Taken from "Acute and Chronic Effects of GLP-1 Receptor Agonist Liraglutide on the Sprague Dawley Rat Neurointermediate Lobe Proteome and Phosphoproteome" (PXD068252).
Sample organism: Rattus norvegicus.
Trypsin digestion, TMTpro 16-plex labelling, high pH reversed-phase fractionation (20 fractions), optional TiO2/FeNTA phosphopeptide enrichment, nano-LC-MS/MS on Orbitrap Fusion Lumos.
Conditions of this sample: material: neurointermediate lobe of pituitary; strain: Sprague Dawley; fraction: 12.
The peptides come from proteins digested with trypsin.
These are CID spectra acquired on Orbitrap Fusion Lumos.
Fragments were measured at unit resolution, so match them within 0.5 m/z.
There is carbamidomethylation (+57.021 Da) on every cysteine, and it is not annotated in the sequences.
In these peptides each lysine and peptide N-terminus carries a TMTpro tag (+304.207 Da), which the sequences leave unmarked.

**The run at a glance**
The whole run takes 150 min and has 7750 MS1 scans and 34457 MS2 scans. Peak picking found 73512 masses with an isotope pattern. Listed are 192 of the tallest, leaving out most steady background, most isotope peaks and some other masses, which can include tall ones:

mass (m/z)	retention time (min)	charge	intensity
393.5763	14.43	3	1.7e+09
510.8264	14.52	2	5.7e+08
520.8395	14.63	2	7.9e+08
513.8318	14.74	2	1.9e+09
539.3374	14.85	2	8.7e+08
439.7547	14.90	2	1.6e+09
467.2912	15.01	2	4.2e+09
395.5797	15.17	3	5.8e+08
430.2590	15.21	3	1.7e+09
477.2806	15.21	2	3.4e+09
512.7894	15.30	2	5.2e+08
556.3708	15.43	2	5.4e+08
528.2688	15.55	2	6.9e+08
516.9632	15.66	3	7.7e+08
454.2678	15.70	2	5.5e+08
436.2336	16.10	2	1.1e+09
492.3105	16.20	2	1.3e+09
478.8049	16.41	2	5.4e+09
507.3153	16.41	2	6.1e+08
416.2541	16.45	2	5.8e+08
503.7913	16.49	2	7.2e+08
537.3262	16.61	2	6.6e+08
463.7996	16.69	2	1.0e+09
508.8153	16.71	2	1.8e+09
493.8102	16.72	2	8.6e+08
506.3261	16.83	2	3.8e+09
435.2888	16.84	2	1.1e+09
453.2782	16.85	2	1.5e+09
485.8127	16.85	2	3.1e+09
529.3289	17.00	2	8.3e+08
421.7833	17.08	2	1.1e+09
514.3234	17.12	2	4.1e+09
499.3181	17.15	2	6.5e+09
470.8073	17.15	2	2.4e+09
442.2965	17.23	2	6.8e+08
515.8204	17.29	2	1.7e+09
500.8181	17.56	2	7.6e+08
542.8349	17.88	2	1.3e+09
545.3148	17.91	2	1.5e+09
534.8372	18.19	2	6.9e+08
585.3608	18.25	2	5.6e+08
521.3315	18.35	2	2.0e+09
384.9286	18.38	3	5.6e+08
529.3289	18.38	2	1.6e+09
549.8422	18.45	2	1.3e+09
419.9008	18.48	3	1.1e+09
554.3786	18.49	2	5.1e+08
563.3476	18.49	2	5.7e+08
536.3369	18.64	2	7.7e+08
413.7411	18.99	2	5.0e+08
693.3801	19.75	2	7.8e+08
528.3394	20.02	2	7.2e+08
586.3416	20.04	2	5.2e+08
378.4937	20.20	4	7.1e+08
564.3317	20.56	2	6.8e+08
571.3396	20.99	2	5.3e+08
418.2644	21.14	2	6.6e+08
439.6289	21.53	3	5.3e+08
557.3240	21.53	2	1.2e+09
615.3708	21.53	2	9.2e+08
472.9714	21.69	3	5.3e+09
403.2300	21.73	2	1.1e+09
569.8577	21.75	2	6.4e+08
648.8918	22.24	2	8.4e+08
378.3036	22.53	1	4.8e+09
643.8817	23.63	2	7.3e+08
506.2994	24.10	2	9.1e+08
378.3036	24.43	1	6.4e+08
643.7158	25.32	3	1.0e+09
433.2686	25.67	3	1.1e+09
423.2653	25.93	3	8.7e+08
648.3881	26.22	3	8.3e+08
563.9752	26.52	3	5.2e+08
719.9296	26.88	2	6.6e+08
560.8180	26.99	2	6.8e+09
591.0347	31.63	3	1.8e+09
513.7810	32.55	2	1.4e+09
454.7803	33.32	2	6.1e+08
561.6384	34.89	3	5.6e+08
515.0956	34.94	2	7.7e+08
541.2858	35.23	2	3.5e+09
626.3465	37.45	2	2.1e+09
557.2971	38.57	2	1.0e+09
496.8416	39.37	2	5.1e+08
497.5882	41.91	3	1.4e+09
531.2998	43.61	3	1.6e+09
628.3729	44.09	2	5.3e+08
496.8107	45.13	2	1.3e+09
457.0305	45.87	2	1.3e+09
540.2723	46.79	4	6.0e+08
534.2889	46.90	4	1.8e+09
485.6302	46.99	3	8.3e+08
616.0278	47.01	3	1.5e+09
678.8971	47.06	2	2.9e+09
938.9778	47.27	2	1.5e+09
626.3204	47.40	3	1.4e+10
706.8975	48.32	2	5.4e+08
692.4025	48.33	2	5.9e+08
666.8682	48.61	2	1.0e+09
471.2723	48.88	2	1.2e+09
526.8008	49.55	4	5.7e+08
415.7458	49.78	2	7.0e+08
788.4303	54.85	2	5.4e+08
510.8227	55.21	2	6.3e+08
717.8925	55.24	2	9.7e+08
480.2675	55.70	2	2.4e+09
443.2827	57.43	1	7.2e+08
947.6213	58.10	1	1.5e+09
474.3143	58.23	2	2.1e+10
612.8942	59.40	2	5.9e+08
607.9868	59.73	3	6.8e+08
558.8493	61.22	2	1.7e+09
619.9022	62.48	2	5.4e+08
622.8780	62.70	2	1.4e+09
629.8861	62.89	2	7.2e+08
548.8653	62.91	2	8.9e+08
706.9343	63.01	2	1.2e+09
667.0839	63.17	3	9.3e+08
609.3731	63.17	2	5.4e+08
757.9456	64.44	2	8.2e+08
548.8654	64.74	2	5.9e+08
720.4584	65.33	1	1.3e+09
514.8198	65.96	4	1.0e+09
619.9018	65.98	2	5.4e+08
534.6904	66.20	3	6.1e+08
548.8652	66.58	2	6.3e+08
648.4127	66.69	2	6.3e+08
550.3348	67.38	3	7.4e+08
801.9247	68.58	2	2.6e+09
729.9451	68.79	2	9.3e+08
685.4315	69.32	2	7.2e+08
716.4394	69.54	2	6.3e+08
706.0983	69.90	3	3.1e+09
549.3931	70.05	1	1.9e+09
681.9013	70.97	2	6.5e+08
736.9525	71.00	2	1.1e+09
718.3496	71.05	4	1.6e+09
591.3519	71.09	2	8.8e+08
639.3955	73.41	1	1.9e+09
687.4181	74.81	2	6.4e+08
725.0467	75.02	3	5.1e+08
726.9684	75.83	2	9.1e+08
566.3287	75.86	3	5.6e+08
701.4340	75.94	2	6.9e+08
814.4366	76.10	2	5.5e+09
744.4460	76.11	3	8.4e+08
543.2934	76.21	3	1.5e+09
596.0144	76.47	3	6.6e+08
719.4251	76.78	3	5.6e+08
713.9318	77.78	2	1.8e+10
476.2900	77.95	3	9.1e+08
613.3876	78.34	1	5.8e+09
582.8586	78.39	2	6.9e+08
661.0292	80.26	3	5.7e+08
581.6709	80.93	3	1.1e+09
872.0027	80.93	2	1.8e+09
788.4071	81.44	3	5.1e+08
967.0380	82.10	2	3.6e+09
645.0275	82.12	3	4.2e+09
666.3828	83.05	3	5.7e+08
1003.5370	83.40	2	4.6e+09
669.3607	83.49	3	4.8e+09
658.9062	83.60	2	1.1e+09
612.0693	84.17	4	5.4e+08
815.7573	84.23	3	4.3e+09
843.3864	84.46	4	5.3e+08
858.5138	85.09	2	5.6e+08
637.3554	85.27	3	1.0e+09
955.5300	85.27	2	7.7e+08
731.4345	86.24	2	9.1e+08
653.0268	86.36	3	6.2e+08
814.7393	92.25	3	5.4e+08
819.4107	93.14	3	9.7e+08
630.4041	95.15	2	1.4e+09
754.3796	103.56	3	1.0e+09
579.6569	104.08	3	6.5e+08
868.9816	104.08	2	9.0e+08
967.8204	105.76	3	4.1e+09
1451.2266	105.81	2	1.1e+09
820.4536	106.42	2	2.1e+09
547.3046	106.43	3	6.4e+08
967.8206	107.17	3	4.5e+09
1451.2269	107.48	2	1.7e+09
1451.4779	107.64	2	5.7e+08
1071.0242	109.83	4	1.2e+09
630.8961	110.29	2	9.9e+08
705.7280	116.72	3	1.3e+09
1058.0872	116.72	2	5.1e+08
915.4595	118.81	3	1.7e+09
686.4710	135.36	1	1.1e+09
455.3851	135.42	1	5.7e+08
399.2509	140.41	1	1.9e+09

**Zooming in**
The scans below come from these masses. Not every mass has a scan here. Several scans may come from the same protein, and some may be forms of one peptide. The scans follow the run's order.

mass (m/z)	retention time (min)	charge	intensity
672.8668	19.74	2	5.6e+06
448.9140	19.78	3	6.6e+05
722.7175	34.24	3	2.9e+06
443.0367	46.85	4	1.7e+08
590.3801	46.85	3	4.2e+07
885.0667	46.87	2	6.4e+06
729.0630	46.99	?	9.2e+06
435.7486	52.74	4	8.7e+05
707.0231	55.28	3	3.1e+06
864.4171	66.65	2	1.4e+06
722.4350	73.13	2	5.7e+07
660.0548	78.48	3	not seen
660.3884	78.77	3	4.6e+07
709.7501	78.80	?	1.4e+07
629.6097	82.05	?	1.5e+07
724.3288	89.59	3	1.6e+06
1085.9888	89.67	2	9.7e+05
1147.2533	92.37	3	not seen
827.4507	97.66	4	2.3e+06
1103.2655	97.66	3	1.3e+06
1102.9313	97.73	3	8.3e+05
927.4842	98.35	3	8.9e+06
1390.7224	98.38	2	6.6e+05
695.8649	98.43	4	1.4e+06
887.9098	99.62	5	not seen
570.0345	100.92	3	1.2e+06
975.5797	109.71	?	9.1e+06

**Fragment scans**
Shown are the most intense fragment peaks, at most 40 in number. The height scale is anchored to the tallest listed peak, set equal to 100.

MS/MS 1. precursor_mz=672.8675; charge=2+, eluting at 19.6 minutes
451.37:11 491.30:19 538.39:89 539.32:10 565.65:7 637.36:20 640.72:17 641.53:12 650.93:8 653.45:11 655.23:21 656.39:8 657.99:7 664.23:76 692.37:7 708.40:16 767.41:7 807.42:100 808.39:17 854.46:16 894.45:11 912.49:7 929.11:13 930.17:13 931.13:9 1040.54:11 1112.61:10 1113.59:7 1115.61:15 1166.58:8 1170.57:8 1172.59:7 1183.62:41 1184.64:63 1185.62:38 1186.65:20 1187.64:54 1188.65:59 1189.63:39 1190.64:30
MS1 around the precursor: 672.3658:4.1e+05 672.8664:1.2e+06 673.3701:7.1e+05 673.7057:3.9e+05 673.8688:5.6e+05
Top hit: GESNDSK
Confidence in the match: 99%
Other candidates: none
From: Tyrosine-protein phosphatase non-receptor type 11 (Ptpn11, P41499)
Fragment assignments: y1 451.37; y2 538.39; y3 653.45; y4 767.41; y5 854.46; b2 491.30; b4 692.37; b5 807.42; b6 894.45; p-18^2+ 664.23; y2 isotope 539.32; b5 isotope 808.39

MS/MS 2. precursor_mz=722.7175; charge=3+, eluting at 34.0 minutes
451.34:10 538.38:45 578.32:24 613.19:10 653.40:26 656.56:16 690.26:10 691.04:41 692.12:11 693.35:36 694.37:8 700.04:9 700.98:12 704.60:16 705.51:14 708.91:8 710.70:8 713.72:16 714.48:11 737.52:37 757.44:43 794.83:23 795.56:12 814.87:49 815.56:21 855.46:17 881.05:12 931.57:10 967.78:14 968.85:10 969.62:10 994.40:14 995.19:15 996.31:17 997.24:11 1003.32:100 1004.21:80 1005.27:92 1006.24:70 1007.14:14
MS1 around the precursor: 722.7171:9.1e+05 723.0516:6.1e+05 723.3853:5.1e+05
Relative to scan 1, the neutral mass is about 821.41 Da heavier. Shared peaks include that scan's y1, y2 and y3.
Top hit: TGDDKGESN(+0.98)DSK
Confidence in the match: 98%
Other candidates: none
From: Tyrosine-protein phosphatase non-receptor type 11 (Ptpn11, P41499)
Fragment assignments: y1 451.34; y2 538.38; y3 653.40; y5 855.46; y8^2+ 737.52; y9^2+ 794.83; y11^2+ 881.05; b3 578.32; b4 693.35; b7^2+ 656.56; b8^2+ 700.04; b9^2+ 757.44; b10^2+ 814.87; b8-18^2+ 691.04; b4 isotope 694.37

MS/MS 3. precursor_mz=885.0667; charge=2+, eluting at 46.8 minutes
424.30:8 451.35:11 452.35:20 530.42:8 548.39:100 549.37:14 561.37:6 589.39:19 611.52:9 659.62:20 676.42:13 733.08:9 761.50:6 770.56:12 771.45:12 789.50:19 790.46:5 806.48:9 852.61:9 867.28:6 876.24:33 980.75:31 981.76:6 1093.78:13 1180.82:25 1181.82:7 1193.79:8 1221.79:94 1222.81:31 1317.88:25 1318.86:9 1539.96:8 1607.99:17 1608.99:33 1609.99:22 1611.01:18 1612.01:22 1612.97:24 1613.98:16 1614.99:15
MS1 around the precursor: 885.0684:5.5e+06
Top hit: FHSLKPK
Confidence in the match: 99%
Other candidates: none
From: EH-domain containing 4 (Ehd4, F7F1H3)
Fragment assignments: y1 451.35; y2 548.39; y3 980.75; y4 1093.78; y5 1180.82; y6 1317.88; y6^2+ 659.62; b1 452.35; b2 589.39; b3 676.42; b4 789.50; b5 1221.79; b5^2+ 611.52; b6 1318.86; y2-18 530.42; a1 424.30; a2 561.37; a4 761.50; a5 1193.79; p-18^2+ 876.24; y2 isotope 549.37; b4 isotope 790.46; y3 isotope 981.76; y5 isotope 1181.82; b5 isotope 1222.81

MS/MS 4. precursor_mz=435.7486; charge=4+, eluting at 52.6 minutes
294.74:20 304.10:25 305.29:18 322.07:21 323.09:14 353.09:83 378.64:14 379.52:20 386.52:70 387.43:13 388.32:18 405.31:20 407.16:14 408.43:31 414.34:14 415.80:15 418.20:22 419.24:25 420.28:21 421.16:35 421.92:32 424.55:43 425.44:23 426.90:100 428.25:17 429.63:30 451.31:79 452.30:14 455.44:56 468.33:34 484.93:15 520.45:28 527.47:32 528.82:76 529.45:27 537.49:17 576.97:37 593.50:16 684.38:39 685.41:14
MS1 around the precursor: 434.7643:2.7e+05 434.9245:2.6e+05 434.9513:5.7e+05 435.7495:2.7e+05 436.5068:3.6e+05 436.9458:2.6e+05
Top hit: YSEFHALHK
Confidence in the match: 99%
Other candidates: none
From: Sorting nexin-24 (Snx24, Q5U2S5)
Fragment assignments: y1 451.31; y5^2+ 455.44; y6^2+ 528.82; y6^3+ 353.09; y7^2+ 593.50; b1 468.33; b3 684.38; b5^2+ 484.93; b6^2+ 520.45; b7^2+ 576.97; a2 527.47; y1 isotope 452.30; b3 isotope 685.41

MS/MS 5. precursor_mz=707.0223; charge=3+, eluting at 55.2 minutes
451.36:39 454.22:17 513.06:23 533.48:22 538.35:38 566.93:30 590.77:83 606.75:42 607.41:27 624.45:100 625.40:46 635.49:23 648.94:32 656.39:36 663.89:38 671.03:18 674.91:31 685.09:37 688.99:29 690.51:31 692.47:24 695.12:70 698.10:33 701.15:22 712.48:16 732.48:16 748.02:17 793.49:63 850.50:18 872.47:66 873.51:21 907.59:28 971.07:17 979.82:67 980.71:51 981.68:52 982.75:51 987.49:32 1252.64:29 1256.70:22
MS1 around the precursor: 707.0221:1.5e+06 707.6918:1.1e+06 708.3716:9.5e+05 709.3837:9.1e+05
Top hit: GFFHGGPQDCSSSK
Confidence in the match: 99%
Other candidates: none
From: Receptor-interacting serine/threonine-protein kinase 2 (Ripk2, A6IIB5)
Fragment assignments: y1 451.36; y2 538.35; y3 625.40; y4 712.48; y5 872.47; y6 987.49; y8^2+ 606.75; y9^2+ 635.49; y10^2+ 663.89; y11^2+ 732.48; b3 656.39; b4 793.49; b5 850.50; b6 907.59; b6^2+ 454.22; b8^2+ 566.93; b9^2+ 624.45; b11^2+ 748.02; y9-17 1252.64; p-18^3+ 701.15; y5 isotope 873.51

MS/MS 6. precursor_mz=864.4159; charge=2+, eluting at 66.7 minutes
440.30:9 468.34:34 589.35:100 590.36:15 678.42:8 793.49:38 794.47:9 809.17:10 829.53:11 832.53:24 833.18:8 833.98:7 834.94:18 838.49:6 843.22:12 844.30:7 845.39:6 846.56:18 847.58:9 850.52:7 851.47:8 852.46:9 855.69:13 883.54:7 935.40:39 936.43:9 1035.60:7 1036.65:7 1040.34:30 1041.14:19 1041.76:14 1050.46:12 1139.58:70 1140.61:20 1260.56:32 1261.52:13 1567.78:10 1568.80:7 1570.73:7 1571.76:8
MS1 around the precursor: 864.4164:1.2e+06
Top hit: YPLN(+0.98)CADPTSER
Confidence in the match: 75%
Other candidates: none
From: Tyrosine-protein phosphatase non-receptor type 11 (Ptpn11, P41499), if the peptide is right
Fragment assignments: y5 589.35; y8 935.40; y9 1050.46; y11 1260.56; b1 468.34; b3 678.42; b4 793.49; b7 1139.58; a1 440.30; p-18^2+ 855.69; y5 isotope 590.36; b4 isotope 794.47; b7 isotope 1140.61; y11 isotope 1261.52

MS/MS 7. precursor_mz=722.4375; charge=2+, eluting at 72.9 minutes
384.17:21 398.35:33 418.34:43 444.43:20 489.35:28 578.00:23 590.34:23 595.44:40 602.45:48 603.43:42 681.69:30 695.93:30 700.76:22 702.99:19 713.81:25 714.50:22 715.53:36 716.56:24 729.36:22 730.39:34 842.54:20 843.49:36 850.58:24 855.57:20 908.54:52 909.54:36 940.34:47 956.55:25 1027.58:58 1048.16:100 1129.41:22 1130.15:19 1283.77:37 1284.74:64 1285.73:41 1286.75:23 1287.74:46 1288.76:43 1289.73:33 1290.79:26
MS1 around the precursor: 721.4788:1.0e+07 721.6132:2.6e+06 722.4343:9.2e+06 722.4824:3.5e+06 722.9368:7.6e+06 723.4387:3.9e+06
Top hit: no peptide assigned

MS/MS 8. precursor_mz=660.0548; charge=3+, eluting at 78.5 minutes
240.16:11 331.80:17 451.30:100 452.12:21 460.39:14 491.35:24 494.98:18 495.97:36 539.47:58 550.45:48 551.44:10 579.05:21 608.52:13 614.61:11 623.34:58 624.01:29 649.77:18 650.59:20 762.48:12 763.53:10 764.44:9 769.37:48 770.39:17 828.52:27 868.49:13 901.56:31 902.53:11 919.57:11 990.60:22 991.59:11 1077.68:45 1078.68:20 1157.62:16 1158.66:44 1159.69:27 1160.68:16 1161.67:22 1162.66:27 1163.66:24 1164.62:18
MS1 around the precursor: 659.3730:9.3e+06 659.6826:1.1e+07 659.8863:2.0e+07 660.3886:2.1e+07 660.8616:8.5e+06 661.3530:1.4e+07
Top hit: SVVESIASPAAPNK
Confidence in the match: 90%
Other candidates: none
From: Serine/threonine-protein kinase PAK 3 (Pak3, Q62829)
Fragment assignments: y1 451.30; y3^2+ 331.80; y6 901.56; y7^2+ 494.98; b2 491.35; b6 919.57; b6^2+ 460.39; b7 990.60; b7^2+ 495.97; b8 1077.68; b8^2+ 539.47; b10^2+ 623.34; b9-18^2+ 579.05; b10-18^2+ 614.61; y1 isotope 452.12; y6 isotope 902.53; b7 isotope 991.59; b8 isotope 1078.68

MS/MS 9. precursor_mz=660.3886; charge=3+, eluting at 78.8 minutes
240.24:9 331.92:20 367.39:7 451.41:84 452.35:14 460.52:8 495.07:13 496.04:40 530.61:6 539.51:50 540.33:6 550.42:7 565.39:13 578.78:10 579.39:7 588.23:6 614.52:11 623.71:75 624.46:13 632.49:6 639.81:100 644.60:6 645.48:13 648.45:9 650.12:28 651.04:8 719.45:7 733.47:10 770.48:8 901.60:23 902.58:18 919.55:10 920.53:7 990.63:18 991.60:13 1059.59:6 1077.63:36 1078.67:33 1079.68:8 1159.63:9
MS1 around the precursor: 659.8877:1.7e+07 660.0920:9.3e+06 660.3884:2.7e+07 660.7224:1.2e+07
Top hit: SVVESIASPAAPNK via the M+1 peak
Confidence in the match: 99%
Other candidates: none
From: Serine/threonine-protein kinase PAK 3 (Pak3, Q62829)
Fragment assignments: y1 451.41; y2 565.39; y3^2+ 331.92; y4 733.47; y4^2+ 367.39; y6 901.60; y7^2+ 495.07; b4 719.45; b6 919.55; b6^2+ 460.52; b7 990.63; b7^2+ 496.04; b8 1077.63; b8^2+ 539.51; b10^2+ 623.71; y3-17 645.48; b10-18^2+ 614.52; b11-18^2+ 650.12; y1 isotope 452.35; b6 isotope 920.53; b7 isotope 991.60

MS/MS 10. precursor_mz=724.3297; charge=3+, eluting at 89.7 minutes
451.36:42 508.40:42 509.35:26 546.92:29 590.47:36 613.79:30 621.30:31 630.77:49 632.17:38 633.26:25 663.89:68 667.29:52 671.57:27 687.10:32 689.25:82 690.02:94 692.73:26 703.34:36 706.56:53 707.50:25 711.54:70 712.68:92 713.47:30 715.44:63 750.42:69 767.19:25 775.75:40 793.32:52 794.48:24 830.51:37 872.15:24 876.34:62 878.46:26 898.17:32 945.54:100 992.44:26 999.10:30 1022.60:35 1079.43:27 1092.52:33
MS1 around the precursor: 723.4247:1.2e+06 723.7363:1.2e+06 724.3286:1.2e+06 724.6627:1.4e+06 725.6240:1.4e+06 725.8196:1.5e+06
Top hit: GFSAYDFSNQEDEMAR
Confidence in the match: 99%
Other candidates: none
From: Cathepsin O (Ctso, A0A8I6APT4)
Fragment assignments: y5 621.30; y6 750.42; y7 878.46; y8 992.44; y9 1079.43; y10^2+ 613.79; y11^2+ 671.57; b5 830.51; b6 945.54; b7 1092.52; b7^2+ 546.92; b8^2+ 590.47; b10^2+ 711.54; b13^2+ 898.17; b15^2+ 999.10; b11-18^2+ 767.19

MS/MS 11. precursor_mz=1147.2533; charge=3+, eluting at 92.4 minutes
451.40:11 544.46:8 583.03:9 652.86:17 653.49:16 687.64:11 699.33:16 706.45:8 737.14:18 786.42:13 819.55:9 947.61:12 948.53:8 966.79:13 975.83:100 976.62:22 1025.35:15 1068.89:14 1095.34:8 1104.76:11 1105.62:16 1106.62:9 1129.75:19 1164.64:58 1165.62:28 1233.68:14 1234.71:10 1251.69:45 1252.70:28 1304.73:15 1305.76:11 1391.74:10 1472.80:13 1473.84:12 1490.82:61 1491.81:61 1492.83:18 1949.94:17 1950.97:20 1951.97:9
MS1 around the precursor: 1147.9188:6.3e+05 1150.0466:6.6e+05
Top hit: MVGGGLQSAQASVPTEEELSPTEEEQK
Confidence in the match: 90%
Other candidates: none
From: Tyrosine-protein phosphatase non-receptor type 1 (Ptpn1, P20417)
Fragment assignments: y1 451.40; y7 1164.64; y7^2+ 583.03; y8 1251.69; y14 1949.94; y14^2+ 975.83; y15^2+ 1025.35; y16^2+ 1068.89; b5 706.45; b6 819.55; b7 947.61; b9 1105.62; b10 1233.68; b11 1304.73; b11^2+ 652.86; b12 1391.74; b13 1490.82; b13-18 1472.80; b13-18^2+ 737.14; b20-18^2+ 1129.75; b19^2+ or y17-18^2+ 1095.34; b9 isotope 1106.62; y7 isotope 1165.62; b10 isotope 1234.71; y8 isotope 1252.70; b11 isotope 1305.76; b13-18 isotope 1473.84; b13 isotope 1491.81; y14 isotope 1950.97

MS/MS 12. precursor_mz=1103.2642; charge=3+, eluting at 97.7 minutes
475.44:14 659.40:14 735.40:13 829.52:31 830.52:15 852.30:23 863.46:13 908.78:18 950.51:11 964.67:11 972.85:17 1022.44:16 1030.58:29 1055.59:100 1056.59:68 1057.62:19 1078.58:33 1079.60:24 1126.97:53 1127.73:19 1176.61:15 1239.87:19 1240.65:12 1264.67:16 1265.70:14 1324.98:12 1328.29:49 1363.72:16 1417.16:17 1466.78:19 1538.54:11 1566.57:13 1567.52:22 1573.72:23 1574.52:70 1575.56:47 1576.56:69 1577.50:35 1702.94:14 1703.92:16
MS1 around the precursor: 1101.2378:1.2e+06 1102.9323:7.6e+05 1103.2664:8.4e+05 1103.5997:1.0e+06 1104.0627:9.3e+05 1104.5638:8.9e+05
Top hit: AVMEQSGAWVQLSQKPEGINLQER via the M+1 peak
Confidence in the match: 55%
Other candidates: AVMEQSGAWVQLSQ(+0.98)KPEGINLQER, probability 10%; AVMEQSGAWVQLSQKPEGIN(+0.98)LQER, probability 10%; AVMEQSGAWVQ(+0.98)LSQKPEGINLQER, probability 10%
From: NOVA alternative splicing regulator 2 (Nova2, F1M4H5)
Fragment assignments (first sequence): y5 659.40; y7 829.52; y9 1055.59; y12 1702.94; y12^2+ 852.30; y13^2+ 908.78; y14^2+ 972.85; y15^2+ 1022.44; y22^2+ 1417.16; b2 475.44; b4 735.40; b5 863.46; b6 950.51; b8 1078.58; b9 1264.67; b10 1363.72; b15^2+ 1126.97; b17^2+ 1239.87; b19^2+ 1324.98; y7 isotope 830.52; y9 isotope 1056.59; b8 isotope 1079.60; b9 isotope 1265.70; y12 isotope 1703.92

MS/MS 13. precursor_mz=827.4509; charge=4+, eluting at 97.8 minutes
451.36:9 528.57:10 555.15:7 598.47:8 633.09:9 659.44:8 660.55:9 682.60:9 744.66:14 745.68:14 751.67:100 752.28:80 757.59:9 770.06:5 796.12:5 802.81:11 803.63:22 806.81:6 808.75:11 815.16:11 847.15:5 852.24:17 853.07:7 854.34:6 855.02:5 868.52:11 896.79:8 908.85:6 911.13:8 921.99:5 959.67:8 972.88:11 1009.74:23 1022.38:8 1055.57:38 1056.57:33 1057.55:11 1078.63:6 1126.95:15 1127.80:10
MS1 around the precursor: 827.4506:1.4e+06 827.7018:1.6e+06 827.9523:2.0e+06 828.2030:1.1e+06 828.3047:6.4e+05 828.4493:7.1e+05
Top hit: AVMEQSGAWVQLSQKPEGINLQER
Confidence in the match: 90%
Other candidates: none
From: NOVA alternative splicing regulator 2 (Nova2, F1M4H5)
Fragment assignments: y5 659.44; y9 1055.57; y9^2+ 528.57; y10^2+ 744.66; y11^2+ 808.75; y12^2+ 852.24; y13^2+ 908.85; y14^2+ 972.88; y15^2+ 1022.38; b8 1078.63; b10^2+ 682.60; b12^2+ 802.81; b15^2+ 1126.95

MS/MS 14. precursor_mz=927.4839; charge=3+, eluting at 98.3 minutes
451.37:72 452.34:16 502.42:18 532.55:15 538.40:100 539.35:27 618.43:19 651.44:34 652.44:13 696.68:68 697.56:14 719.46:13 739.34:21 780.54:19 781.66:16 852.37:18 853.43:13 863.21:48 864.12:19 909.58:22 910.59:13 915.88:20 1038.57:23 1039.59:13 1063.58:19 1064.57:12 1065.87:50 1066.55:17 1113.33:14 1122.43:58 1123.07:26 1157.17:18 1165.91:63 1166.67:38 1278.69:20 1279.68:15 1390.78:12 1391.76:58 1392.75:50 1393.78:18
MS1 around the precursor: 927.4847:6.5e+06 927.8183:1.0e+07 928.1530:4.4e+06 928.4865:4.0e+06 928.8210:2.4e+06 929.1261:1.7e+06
Top hit: AEITSQESQISTYEEELSK
Confidence in the match: 99%
Other candidates: none
From: Epidermal growth factor receptor pathway substrate 15 (Eps15, A0A8I5YC99)
Fragment assignments: y1 451.37; y2 538.40; y3 651.44; y4 780.54; y5 909.58; y6 1038.57; b3 618.43; b4 719.46; b7 1063.58; b7^2+ 532.55; b9 1278.69; b10 1391.76; b10^2+ 696.68; b16^2+ 1065.87; b17^2+ 1122.43; b18^2+ 1165.91; b13-18^2+ 863.21; b17-18^2+ 1113.33; y1 isotope 452.34; y2 isotope 539.35; y3 isotope 652.44; y5 isotope 910.59; y6 isotope 1039.59; b7 isotope 1064.57; b9 isotope 1279.68; b10 isotope 1392.75

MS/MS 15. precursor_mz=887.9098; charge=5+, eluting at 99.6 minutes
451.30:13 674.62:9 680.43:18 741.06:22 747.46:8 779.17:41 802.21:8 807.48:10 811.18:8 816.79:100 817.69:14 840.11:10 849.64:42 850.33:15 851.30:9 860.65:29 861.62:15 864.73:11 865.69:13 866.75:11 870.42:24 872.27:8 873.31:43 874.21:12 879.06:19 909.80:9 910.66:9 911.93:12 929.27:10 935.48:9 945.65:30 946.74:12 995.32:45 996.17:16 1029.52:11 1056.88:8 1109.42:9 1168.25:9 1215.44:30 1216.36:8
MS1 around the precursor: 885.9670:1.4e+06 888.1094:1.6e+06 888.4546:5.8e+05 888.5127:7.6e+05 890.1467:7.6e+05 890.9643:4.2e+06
Top hit: KKPEQVVALDAQNIVAVSCGEAHTLALNDK
Confidence in the match: 90%
Other candidates: none
From: Probable E3 ubiquitin-protein ligase HERC4 (Herc4, Q5PQN1)
Fragment assignments: y1 451.30; y3 680.43; y5 864.73; y13^2+ 860.65; y15^2+ 945.65; y16^2+ 995.32; b15^3+ 849.64; b16^3+ 873.31; b18^3+ 935.48; y12^2+ or b14^3+ 816.79; y8 or b26^3+ 1215.44

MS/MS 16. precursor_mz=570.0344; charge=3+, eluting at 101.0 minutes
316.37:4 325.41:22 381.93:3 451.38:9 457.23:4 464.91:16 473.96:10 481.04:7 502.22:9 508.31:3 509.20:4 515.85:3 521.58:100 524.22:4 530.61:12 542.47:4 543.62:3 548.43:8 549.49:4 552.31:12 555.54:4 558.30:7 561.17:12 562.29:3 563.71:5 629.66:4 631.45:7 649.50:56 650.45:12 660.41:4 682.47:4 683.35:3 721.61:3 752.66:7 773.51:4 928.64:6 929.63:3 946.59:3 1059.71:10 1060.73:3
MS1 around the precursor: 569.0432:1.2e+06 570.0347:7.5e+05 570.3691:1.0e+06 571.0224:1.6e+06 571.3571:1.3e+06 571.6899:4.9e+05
Top hit: ILNSLTLPTK
Confidence in the match: 90%
Other candidates: none
From: RPTOR independent companion of MTOR, complex 2 (Rictor, A0A8I5ZNG4)
Fragment assignments: y1 451.38; y2 552.31; y3 649.50; y3^2+ 325.41; y4^2+ 381.93; b6 946.59; b6^2+ 473.96; b7 1059.71; b7^2+ 530.61; b9^2+ 629.66; y3-18 631.45; b6-18 928.64; b6-18^2+ 464.91; b7-18^2+ 521.58; y3 isotope 650.45; b7 isotope 1060.73

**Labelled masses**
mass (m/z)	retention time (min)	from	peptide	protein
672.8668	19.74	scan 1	GESNDSK	Ptpn11
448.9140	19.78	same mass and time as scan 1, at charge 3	GESNDSK	Ptpn11
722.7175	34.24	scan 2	TGDDKGESN(+0.98)DSK	Ptpn11
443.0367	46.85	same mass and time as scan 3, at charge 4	FHSLKPK	Ehd4
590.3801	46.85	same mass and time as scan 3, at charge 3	FHSLKPK	Ehd4
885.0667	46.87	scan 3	FHSLKPK	Ehd4
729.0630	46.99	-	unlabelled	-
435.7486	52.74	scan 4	YSEFHALHK	Snx24
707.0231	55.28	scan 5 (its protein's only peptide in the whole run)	GFFHGGPQDCSSSK	Ripk2 (rests on one peptide)
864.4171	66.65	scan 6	YPLN(+0.98)CADPTSER (uncertain)	Ptpn11, if the peptide is right
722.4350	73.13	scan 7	unlabelled	-
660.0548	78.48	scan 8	SVVESIASPAAPNK	Pak3
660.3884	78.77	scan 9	SVVESIASPAAPNK via the M+1 peak	Pak3
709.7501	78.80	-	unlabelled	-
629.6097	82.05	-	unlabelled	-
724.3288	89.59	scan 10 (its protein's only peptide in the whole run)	GFSAYDFSNQEDEMAR	Ctso (rests on one peptide)
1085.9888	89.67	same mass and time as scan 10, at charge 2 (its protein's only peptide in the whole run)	GFSAYDFSNQEDEMAR	Ctso (rests on one peptide)
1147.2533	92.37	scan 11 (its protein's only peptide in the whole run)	MVGGGLQSAQASVPTEEELSPTEEEQK	Ptpn1 (rests on one peptide)
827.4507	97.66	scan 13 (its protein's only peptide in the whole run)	AVMEQSGAWVQLSQKPEGINLQER	Nova2 (rests on one peptide)
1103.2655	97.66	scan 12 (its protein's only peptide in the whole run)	AVMEQSGAWVQLSQKPEGINLQER via the M+1 peak (modification uncertain)	Nova2 (rests on one peptide)
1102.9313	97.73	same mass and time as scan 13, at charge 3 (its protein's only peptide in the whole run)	AVMEQSGAWVQLSQKPEGINLQER	Nova2 (rests on one peptide)
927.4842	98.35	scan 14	AEITSQESQISTYEEELSK	Eps15
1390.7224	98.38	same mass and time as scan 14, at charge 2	AEITSQESQISTYEEELSK	Eps15
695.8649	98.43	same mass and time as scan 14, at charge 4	AEITSQESQISTYEEELSK	Eps15
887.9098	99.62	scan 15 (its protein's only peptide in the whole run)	KKPEQVVALDAQNIVAVSCGEAHTLALNDK	Herc4 (rests on one peptide)
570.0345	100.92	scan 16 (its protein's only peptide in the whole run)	ILNSLTLPTK	Rictor (rests on one peptide)
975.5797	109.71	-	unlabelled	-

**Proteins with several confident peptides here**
- Scans 1 and 2: 2 peptides of Tyrosine-protein phosphatase non-receptor type 11 (Ptpn11, P41499). These scans cover residues 153-164 of its 593 residues. Scan 6 may belong here too.